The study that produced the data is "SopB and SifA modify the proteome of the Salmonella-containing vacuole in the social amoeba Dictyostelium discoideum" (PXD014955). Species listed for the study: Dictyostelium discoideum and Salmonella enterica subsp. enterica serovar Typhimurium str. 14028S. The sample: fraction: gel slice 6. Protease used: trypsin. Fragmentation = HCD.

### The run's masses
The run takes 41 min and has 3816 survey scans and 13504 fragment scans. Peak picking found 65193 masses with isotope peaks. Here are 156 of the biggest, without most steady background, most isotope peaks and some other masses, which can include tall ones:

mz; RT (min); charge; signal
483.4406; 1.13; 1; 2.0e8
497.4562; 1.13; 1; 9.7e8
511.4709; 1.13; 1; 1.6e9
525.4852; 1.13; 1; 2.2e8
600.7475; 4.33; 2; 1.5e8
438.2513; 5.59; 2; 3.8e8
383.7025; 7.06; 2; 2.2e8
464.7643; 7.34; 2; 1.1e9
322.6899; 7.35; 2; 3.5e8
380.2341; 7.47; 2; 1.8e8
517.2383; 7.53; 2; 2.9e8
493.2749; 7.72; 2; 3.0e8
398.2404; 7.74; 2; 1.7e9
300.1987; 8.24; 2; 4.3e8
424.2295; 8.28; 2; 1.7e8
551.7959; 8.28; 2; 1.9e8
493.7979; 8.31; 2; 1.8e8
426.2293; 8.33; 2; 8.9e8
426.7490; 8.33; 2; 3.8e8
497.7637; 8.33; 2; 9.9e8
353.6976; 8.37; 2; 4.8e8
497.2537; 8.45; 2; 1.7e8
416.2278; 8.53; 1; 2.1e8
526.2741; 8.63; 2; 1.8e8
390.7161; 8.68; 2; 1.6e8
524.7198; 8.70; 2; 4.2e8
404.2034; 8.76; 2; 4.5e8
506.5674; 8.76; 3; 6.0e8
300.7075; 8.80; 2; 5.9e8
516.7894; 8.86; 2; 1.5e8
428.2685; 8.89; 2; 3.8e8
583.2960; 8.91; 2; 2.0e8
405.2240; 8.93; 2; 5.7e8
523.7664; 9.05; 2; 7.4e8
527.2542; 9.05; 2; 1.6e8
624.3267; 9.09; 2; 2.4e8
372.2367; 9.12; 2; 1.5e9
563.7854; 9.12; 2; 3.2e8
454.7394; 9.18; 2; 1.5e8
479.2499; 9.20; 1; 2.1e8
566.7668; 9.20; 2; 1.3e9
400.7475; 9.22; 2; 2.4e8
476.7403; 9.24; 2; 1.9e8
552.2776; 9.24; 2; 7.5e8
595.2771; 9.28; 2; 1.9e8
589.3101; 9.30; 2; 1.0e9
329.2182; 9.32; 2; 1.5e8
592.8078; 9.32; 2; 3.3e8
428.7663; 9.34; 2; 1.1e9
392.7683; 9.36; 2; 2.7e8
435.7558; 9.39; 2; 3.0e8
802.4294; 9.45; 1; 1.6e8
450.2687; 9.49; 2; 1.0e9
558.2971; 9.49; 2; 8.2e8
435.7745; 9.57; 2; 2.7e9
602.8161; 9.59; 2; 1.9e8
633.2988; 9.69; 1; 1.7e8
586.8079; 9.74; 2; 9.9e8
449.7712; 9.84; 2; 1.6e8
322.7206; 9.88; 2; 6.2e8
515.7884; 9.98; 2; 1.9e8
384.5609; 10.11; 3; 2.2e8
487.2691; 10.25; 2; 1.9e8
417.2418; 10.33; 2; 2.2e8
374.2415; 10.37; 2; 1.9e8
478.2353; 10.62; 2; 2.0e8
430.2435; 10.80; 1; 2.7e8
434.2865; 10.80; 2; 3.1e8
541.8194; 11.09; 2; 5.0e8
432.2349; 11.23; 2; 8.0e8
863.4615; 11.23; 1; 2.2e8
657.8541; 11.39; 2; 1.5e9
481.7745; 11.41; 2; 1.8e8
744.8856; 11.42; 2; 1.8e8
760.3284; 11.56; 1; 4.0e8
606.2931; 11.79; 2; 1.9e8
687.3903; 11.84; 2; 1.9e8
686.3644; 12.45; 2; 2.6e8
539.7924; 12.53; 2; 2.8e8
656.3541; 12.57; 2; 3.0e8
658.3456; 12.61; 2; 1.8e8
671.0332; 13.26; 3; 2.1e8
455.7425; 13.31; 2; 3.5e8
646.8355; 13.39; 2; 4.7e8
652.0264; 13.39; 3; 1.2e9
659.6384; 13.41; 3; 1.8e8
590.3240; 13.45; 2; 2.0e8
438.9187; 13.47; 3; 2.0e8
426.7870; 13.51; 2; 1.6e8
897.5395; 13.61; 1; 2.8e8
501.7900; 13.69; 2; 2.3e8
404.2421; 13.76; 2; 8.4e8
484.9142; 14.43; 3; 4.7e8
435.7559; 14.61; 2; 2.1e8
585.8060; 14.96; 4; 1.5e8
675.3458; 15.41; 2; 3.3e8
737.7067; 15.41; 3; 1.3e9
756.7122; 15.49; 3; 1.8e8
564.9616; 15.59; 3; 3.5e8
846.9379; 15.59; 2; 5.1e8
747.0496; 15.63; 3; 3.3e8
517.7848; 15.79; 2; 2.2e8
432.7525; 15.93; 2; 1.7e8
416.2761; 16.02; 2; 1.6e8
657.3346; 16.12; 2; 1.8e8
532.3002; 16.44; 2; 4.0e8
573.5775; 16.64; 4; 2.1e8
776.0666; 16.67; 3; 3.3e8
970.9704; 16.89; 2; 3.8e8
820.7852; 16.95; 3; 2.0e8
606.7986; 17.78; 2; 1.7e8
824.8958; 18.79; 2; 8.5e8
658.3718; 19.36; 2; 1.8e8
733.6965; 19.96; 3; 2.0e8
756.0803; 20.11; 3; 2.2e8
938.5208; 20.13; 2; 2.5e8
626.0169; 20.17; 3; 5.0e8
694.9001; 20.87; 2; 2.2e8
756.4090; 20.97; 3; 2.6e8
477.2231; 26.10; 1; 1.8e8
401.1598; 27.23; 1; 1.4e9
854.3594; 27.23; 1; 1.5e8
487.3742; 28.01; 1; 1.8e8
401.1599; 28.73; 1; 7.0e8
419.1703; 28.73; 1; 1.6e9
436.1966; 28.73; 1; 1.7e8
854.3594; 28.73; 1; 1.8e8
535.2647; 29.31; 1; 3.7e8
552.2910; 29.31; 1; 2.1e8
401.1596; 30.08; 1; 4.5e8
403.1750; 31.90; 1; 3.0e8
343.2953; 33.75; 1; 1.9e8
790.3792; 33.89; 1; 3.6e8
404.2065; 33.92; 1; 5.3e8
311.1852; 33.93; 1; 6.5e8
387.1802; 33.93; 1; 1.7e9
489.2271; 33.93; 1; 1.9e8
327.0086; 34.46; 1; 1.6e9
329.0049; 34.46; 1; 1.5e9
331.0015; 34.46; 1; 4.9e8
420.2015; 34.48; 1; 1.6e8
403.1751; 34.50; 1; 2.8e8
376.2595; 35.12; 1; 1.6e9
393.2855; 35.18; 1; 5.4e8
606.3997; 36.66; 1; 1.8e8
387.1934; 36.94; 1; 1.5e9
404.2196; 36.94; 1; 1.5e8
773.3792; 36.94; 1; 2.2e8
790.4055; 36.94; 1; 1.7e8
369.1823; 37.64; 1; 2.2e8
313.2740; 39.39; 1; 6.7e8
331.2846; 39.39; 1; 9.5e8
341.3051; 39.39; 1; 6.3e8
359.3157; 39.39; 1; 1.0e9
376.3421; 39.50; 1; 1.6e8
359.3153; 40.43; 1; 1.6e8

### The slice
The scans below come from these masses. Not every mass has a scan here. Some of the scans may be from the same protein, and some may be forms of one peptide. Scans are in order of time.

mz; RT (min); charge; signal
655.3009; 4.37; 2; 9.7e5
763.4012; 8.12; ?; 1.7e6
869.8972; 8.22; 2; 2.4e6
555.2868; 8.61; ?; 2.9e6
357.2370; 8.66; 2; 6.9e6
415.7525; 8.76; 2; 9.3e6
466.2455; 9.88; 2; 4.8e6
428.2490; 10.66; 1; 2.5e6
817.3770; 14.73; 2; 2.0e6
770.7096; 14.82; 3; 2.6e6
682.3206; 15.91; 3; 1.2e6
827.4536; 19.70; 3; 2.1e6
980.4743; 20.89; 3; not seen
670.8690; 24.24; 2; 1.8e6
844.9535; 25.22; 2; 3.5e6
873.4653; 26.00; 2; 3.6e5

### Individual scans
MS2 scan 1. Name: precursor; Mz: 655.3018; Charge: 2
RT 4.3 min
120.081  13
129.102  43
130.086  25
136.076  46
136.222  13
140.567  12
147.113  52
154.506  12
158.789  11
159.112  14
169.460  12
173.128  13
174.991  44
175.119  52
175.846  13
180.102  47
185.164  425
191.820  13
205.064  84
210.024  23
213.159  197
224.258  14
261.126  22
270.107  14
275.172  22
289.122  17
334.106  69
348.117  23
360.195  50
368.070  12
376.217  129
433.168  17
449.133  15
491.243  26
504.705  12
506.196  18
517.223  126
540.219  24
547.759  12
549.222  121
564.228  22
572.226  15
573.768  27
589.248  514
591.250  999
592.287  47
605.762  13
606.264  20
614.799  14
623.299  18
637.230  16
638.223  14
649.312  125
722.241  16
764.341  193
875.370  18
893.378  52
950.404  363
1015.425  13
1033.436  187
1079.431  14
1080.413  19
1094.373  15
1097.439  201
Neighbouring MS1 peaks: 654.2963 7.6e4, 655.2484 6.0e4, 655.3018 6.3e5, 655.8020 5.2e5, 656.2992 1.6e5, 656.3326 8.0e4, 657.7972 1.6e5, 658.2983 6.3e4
Peptide matches:
1. VIM(+15.99)GEDGTDTGAK (99%)
Explained peaks: y1-H2O (129.10); y1-NH3 (130.09); y1 (147.11); a2 (185.16); internal M(+15.99)G (205.06); b2 (213.16); internal IM(+15.99) (261.13); y3 (275.17); internal M(+15.99)GE (334.11); b3 (360.20); y4 (376.22); internal M(+15.99)GED (449.13); y5 (491.24); y11-CH4SO 2+ (517.22); y11-H2O 2+ (540.22); y11 2+ (549.22); y12-CH4SO 2+ (573.77); y6 (592.29); y12 2+ (605.76); y12 2+ M+1 (606.26); prec-CH4SO 2+ (623.30); y7 (649.31); y8 (764.34); y9-H2O (875.37); y9 (893.38); y10 (950.40); y11-CH4SO (1033.44); y11-H2O (1079.43); y11-NH3 (1080.41); y11 (1097.44)

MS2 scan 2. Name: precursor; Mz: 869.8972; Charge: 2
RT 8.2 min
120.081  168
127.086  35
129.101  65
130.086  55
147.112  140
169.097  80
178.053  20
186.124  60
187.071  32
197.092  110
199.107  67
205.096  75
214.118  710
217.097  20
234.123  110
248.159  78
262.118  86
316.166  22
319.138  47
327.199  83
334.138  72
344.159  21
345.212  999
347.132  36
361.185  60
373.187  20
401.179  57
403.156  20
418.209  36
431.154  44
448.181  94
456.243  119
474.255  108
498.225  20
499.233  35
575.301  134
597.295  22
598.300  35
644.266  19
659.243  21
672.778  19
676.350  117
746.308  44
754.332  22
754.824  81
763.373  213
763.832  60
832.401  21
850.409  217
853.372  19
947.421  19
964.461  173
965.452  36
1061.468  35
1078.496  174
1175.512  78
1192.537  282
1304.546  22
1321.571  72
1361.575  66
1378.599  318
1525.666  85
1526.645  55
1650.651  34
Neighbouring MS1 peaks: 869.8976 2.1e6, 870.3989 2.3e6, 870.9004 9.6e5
Peptide matches:
1. VNFGENNNSSTTEPTK (99%)
Explained peaks: F immonium (120.08); y1-H2O (129.10); y1-NH3 (130.09); y1 (147.11); a2 (186.12); internal GE (187.07); b2-NH3 (197.09); internal PT (199.11); internal FG (205.10); b2 (214.12); internal NF-CO (234.12); y2 (248.16); internal NF (262.12); internal NFG (319.14); y3-H2O (327.20); internal FGE (334.14); b3-NH3 (344.16); y3 (345.21); b3 (361.19); b4-NH3 (401.18); internal NNSS (403.16); b4 (418.21); internal NFGE (448.18); y4-H2O (456.24); y4 (474.26); y5 (575.30); b6-NH3 (644.27); y6 (676.35); y14-H2O 2+ (754.33); y14-NH3 2+ (754.82); y7 (763.37); y8-H2O (832.40); y8 (850.41); y9-NH3 (947.42); y9 (964.46); y10-NH3 (1061.47); y10 (1078.50); y11-NH3 (1175.51); y11 (1192.54); y12-NH3 (1304.55); y12 (1321.57); y13-NH3 (1361.58); y13 (1378.60); y14 (1525.67)

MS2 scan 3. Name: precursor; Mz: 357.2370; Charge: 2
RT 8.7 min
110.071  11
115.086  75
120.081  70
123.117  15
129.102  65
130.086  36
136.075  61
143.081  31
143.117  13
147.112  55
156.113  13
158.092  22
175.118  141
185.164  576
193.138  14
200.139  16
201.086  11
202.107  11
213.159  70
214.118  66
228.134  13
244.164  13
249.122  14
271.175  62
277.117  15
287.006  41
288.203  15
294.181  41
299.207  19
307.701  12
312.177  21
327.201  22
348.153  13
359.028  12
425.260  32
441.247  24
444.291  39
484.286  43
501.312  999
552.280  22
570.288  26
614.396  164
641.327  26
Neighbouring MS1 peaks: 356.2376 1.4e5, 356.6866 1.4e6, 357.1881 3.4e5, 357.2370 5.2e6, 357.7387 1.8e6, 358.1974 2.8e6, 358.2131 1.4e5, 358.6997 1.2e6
Peptide matches:
1. VIGGVLR (99%)
Explained peaks: y1-NH3 (158.09); y1 (175.12); a2 (185.16); b2 (213.16); internal GGV (214.12); internal IGG (228.13); y2-NH3 (271.18); y2 (288.20); a4 (299.21); y6 2+ (307.70); b4 (327.20); y4 (444.29); y5-NH3 (484.29); y5 (501.31); y6 (614.40)

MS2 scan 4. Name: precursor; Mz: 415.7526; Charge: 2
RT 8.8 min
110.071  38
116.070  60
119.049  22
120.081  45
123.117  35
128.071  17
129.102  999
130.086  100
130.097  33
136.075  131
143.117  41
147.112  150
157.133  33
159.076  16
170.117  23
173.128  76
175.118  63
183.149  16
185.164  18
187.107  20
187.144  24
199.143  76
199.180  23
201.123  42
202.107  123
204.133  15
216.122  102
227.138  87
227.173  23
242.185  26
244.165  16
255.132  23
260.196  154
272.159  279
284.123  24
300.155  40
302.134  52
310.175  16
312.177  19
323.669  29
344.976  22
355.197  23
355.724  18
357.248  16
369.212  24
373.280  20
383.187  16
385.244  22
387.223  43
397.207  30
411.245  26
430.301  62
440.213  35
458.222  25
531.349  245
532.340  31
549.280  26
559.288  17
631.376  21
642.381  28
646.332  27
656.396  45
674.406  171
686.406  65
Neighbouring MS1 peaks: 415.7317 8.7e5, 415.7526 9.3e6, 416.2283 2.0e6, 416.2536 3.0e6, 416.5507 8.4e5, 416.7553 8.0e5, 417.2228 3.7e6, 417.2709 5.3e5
Peptide matches:
1. (+57.02)-ELTGLLK (35%)
2. (+57.02)-EITGLIK (35%)
Explained peaks for the leading candidate: y1-H2O (129.10); y1-NH3 (130.09); y1 (147.11); a1 (159.08); y2-H2O (242.19); y2 (260.20); a2 (272.16); b2 (300.16); y3 (373.28); b3-H2O (383.19); internal LTGL (385.24); y4 (430.30); b4-H2O (440.21); b4 (458.22); y5 (531.35)

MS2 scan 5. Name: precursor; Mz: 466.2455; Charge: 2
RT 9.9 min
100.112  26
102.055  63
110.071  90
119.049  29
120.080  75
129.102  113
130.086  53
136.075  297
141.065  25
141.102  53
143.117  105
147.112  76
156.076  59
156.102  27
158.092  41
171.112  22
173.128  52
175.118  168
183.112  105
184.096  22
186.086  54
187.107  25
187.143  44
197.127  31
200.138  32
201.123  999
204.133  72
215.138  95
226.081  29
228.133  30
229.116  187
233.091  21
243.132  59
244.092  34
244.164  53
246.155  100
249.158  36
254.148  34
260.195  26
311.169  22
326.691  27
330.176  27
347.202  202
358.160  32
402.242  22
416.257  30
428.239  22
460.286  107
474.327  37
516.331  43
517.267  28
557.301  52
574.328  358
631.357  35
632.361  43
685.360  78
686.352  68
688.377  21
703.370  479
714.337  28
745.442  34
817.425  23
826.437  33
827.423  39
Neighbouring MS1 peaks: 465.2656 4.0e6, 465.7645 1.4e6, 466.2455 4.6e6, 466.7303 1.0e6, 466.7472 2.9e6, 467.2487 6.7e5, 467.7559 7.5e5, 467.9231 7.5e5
Peptide matches:
1. LDENITAR (65%)
2. DLENLTAR (25%)
Explained peaks for the leading candidate: E immonium (102.06); y1-NH3 (158.09); y1 (175.12); internal IT-CO (187.14); internal IT-H2O (197.13); internal NI-CO (200.14); a2 (201.12); internal IT (215.14); internal EN-H2O (226.08); internal NI (228.13); b2 (229.12); internal EN (244.09); y2 (246.16); y3-NH3 (330.18); y3 (347.20); b3 (358.16); y4 (460.29); y5-NH3 (557.30); y5 (574.33); y6-H2O (685.36); y6 (703.37)

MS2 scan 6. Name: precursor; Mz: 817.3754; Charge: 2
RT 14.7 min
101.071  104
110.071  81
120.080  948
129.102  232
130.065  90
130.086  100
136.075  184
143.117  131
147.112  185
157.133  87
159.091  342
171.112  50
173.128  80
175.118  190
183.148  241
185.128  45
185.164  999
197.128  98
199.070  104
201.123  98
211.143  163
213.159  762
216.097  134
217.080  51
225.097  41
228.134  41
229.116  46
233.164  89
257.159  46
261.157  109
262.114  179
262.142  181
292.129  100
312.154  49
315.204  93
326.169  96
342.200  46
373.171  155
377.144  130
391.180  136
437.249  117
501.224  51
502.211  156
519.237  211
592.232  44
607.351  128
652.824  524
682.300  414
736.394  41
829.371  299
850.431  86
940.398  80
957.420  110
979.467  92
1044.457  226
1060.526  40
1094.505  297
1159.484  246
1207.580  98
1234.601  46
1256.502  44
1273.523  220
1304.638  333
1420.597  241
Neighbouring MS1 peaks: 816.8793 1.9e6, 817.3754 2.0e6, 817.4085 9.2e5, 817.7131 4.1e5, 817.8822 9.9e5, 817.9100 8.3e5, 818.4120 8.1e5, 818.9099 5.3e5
Peptide matches:
1. VLFNDSQFYQEDK picked at isotope +1 (90%)
Explained peaks: Q immonium (101.07); F immonium (120.08); y1-H2O (129.10); y1-NH3 (130.09); Y immonium (136.08); y1 (147.11); a2 (185.16); b2 (213.16); internal SQ (216.10); internal LF-CO (233.16); internal LF (261.16); y2 (262.14); internal YQ (292.13); y3-H2O (373.17); internal FND (377.14); y3 (391.18); y4-H2O (501.22); y4-NH3 (502.21); y4 (519.24); y5 (682.30); y6 (829.37); y7-NH3 (940.40); y7 (957.42); y8 (1044.46); y9 (1159.48); y10-NH3 (1256.50); y10 (1273.52); y11 (1420.60)

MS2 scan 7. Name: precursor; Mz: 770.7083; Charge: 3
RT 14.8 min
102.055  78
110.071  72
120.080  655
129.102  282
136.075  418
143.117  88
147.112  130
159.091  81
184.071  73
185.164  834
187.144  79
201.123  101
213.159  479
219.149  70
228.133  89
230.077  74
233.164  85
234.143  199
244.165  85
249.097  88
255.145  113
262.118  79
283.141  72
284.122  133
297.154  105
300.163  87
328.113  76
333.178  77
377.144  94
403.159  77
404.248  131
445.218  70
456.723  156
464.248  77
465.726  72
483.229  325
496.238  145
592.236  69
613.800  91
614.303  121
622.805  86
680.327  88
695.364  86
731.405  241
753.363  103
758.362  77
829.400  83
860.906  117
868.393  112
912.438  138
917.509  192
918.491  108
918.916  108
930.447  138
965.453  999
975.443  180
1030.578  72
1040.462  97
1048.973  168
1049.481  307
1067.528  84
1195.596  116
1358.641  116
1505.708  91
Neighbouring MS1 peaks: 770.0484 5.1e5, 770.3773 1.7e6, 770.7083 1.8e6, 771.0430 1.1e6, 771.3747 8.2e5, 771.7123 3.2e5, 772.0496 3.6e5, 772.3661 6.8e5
Peptide matches:
1. VLFNDSQFYQEDKYQGISK picked at isotope +1 (99%)
Explained peaks: E immonium (102.06); F immonium (120.08); y1-H2O (129.10); Y immonium (136.08); y1 (147.11); a2 (185.16); b2 (213.16); y2 (234.14); internal FND (377.14); y4 (404.25); y6 (695.36); y12 2+ (753.36); y14 2+ (860.91); y16 2+ (975.44); y17-NH3 2+ (1040.46); y17 2+ (1048.97); y17 2+ M+1 (1049.48); y9 (1067.53); y10 (1195.60); y11 (1358.64); y12 (1505.71)

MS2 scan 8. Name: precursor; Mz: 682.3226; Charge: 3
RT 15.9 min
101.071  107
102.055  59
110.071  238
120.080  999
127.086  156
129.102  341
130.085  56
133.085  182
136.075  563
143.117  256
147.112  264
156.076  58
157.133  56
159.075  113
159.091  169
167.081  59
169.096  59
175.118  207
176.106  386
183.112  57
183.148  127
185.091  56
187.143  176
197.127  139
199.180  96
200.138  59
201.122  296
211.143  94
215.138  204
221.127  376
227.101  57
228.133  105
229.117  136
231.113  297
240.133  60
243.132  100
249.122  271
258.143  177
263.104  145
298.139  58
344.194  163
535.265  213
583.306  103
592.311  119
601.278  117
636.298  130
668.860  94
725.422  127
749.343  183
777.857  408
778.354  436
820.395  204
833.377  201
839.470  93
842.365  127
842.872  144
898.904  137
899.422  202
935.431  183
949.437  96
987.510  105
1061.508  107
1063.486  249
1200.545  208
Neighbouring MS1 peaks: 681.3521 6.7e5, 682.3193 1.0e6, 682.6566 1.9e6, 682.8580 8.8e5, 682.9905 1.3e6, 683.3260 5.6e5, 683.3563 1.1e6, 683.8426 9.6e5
Peptide matches:
1. FTLEGPEAHQDWVSC(+57.02)IR (99%)
Explained peaks: Q immonium (101.07); E immonium (102.06); H immonium (110.07); F immonium (120.08); W immonium (159.09); y1 (175.12); internal TL-CO (187.14); internal TL-H2O (197.13); internal TL (215.14); a2 (221.13); internal PE (227.10); b2-H2O (231.11); internal LE (243.13); b2 (249.12); internal PEA (298.14); b3-H2O (344.19); y4 (535.27); y10 2+ (636.30); y12 2+ (749.34); y13 2+ (777.86); y13 2+ M+1 (778.35); y6 (820.40); y14-H2O 2+ (833.38); y14 2+ (842.37); y14 2+ M+1 (842.87); y15 2+ (898.90); y7 (935.43); y16 2+ (949.44); y8 (1063.49); y9 (1200.55)

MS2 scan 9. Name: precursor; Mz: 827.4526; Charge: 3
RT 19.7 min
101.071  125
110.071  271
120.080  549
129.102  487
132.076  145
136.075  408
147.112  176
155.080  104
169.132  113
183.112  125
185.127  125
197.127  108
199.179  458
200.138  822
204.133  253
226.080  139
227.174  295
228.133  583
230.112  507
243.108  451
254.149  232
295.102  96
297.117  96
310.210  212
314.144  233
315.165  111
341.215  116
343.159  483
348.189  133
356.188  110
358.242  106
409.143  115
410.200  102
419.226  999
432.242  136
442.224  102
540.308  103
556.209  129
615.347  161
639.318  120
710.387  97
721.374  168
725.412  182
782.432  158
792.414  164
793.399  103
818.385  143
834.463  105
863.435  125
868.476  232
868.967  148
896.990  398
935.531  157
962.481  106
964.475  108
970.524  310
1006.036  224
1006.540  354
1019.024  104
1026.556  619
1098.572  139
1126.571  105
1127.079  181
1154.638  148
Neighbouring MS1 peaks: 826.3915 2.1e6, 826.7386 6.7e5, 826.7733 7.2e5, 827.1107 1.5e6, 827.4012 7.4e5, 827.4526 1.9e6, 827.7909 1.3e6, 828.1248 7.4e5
Peptide matches:
1. ILNQAFGPGGWALKPFGPPVVEGK picked at isotope +1 (99%)
Explained peaks: Q immonium (101.07); F immonium (120.08); y1-H2O (129.10); y1 (147.11); a2 (199.18); y2 (204.13); b2 (227.17); internal NQA (314.14); y3-H2O (315.17); b3 (341.22); internal LNQ (356.19); y4 (432.24); b5 (540.31); y7 (725.41); y8 (782.43); y17 2+ (868.48); b17-H2O 2+ (868.97); y18 2+ (896.99); y19 2+ (970.52); y20 2+ (1006.04); y20 2+ M+1 (1006.54); y10 (1026.56); y22 2+ (1127.08); y11 (1154.64)

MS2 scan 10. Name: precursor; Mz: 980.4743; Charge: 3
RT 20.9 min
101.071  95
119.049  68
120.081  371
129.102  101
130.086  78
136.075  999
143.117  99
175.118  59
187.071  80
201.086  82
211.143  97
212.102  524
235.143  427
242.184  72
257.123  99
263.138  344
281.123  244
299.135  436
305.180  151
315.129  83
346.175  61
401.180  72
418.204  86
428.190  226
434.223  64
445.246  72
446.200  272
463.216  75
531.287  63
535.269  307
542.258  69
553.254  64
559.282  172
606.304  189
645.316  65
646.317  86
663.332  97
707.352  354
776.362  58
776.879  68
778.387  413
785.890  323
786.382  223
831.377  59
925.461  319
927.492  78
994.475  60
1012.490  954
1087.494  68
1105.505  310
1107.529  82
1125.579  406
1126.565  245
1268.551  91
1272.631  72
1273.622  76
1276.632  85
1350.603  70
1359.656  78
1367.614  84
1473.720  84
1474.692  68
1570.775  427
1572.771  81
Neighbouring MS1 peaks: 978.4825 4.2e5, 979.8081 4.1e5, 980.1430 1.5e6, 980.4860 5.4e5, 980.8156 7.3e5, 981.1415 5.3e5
Peptide matches:
1. YVAESIGEQQYVPNSFISFATATESAK picked at isotope +2 (95%)
Explained peaks: Q immonium (101.07); F immonium (120.08); y1-H2O (129.10); y1-NH3 (130.09); Y immonium (136.08); internal GE (187.07); internal AE (201.09); internal PN (212.10); a2 (235.14); internal QQ (257.12); b2 (263.14); internal PNS-H2O (281.12); internal PNS (299.14); y3 (305.18); internal GEQ (315.13); y4 (434.22); internal PNSF (446.20); b4 (463.22); y5 (535.27); internal PNSFI (559.28); y6 (606.30); b6-H2O (645.32); internal PNSFIS (646.32); b6 (663.33); y7 (707.35); y15-H2O 2+ (776.88); y8 (778.39); y15 2+ (785.89); b8-H2O (831.38); y9 (925.46); y10-H2O (994.48); y10 (1012.49); b10-H2O (1087.49); b10 (1105.51); y11 (1125.58); y12 (1272.63); b12-NH3 (1350.60); y13 (1359.66); y14 (1473.72); y15 (1570.78)

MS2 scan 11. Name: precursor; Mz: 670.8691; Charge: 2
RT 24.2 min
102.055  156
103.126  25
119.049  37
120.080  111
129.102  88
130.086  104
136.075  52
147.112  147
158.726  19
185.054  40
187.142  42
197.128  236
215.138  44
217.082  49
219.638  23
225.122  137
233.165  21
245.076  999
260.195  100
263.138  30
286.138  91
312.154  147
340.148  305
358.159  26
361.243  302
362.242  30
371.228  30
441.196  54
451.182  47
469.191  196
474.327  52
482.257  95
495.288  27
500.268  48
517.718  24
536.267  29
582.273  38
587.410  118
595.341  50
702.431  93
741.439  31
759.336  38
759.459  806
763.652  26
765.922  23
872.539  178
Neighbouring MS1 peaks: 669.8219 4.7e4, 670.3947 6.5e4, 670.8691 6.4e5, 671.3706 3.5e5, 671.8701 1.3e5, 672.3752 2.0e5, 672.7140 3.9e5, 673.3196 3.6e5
Peptide matches:
1. (-17.03)-QIDEIGDLITLK (99%)
Explained peaks: E immonium (102.06); y1-H2O (129.10); y1-NH3 (130.09); y1 (147.11); internal IT-CO (187.14); a2 (197.13); internal IT (215.14); internal DE-CO (217.08); b2 (225.12); internal DE (245.08); y2 (260.20); internal IGD (286.14); a3 (312.15); b3 (340.15); internal IDE (358.16); y3 (361.24); y7-H2O 2+ (371.23); a4 (441.20); b4-H2O (451.18); b4 (469.19); y4 (474.33); b5 (582.27); y5 (587.41); y6 (702.43); y7-H2O (741.44); y7 (759.46); y8 (872.54)

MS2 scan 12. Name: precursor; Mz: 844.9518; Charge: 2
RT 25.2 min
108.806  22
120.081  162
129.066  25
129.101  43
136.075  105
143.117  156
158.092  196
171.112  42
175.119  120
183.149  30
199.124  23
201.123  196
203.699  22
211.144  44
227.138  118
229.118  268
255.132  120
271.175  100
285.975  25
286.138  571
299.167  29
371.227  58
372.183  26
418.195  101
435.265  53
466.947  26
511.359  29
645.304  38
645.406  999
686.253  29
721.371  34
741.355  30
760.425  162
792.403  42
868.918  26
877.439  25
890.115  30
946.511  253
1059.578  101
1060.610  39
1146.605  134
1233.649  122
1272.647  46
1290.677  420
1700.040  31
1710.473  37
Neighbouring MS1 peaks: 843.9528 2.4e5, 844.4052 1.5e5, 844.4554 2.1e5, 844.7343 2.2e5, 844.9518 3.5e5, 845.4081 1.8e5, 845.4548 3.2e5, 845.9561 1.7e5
Peptide matches:
1. DLGIGSSLWDPIFIR (99%)
Explained peaks: F immonium (120.08); internal LG-CO (143.12); y1-NH3 (158.09); internal LG (171.11); y1 (175.12); internal PI-CO (183.15); a2 (201.12); internal PI (211.14); b2 (229.12); y2-NH3 (271.18); b3 (286.14); y3 (435.27); y5 (645.41); y6 (760.43); y7 (946.51); y8 (1059.58); y9 (1146.61); y10 (1233.65); y11-H2O (1272.65); y11 (1290.68)

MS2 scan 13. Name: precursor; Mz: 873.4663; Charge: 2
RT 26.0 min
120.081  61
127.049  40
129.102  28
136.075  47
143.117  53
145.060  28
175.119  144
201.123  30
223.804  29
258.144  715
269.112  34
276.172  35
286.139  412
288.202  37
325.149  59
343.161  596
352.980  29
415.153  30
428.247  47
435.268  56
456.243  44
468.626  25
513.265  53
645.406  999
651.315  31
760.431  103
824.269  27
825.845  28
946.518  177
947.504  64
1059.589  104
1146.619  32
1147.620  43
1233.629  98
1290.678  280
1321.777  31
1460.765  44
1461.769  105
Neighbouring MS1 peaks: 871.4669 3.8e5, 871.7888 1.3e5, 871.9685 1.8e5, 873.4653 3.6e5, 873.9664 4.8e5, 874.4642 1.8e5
Peptide matches:
1. (+57.02)-DLGIGSSLWDPIFIR (40%)
2. D(+57.02)LGIGSSLWDPIFIR (30%)
Explained peaks for the leading candidate: F immonium (120.08); a1 (145.06); y1 (175.12); internal SL (201.12); a2 (258.14); b2 (286.14); y2 (288.20); b3-H2O (325.15); b3 (343.16); a4 (428.25); y3 (435.27); b4 (456.24); b5 (513.27); y5 (645.41); y6 (760.43); y7 (946.52); y8 (1059.59); y9 (1146.62); y9 M+1 (1147.62); y11 (1290.68); y13 (1460.77)

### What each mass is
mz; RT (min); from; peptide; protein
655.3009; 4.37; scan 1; VIM(+15.99)GEDGTDTGAK; sptB
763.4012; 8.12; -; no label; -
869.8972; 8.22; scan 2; VNFGENNNSSTTEPTK; mgm101
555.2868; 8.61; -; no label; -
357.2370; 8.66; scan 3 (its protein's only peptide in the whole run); VIGGVLR; CMP/dCMP-type deaminase domain-containing protein (Q54DP5) (rests on one peptide)
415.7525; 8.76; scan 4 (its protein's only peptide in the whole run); (+57.02)-ELTGLLK (only a guess); DDB_G0283893, if the peptide is right (rests on one peptide)
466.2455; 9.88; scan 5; LDENITAR (uncertain); -
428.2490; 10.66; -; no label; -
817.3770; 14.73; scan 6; VLFNDSQFYQEDK picked at isotope +1; mgm101
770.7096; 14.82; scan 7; VLFNDSQFYQEDKYQGISK picked at isotope +1; mgm101
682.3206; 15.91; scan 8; FTLEGPEAHQDWVSC(+57.02)IR; gpbB
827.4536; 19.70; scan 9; ILNQAFGPGGWALKPFGPPVVEGK picked at isotope +1; mgm101
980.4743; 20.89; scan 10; YVAESIGEQQYVPNSFISFATATESAK picked at isotope +2; mgm101
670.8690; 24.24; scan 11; (-17.03)-QIDEIGDLITLK; sptB
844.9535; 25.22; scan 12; DLGIGSSLWDPIFIR; mgm101
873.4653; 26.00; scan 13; (+57.02)-DLGIGSSLWDPIFIR (only a guess); mgm101, if the peptide is right

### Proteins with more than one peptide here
- Scans 1 and 11: 2 peptides of Serine palmitoyltransferase 2 (sptB, Q54EX5). These scans cover residues 367-379 and 469-480 of its 490 residues.
- Scans 2, 6, 7, 9, 10 and 12: 6 peptides of Mitochondrial genome maintenance protein mgm101 homolog (mgm101, Q8MYF0). These scans cover residues 48-82, 120-143, 157-183 and 193-207 of its 377 residues. Scan 13 may belong here too.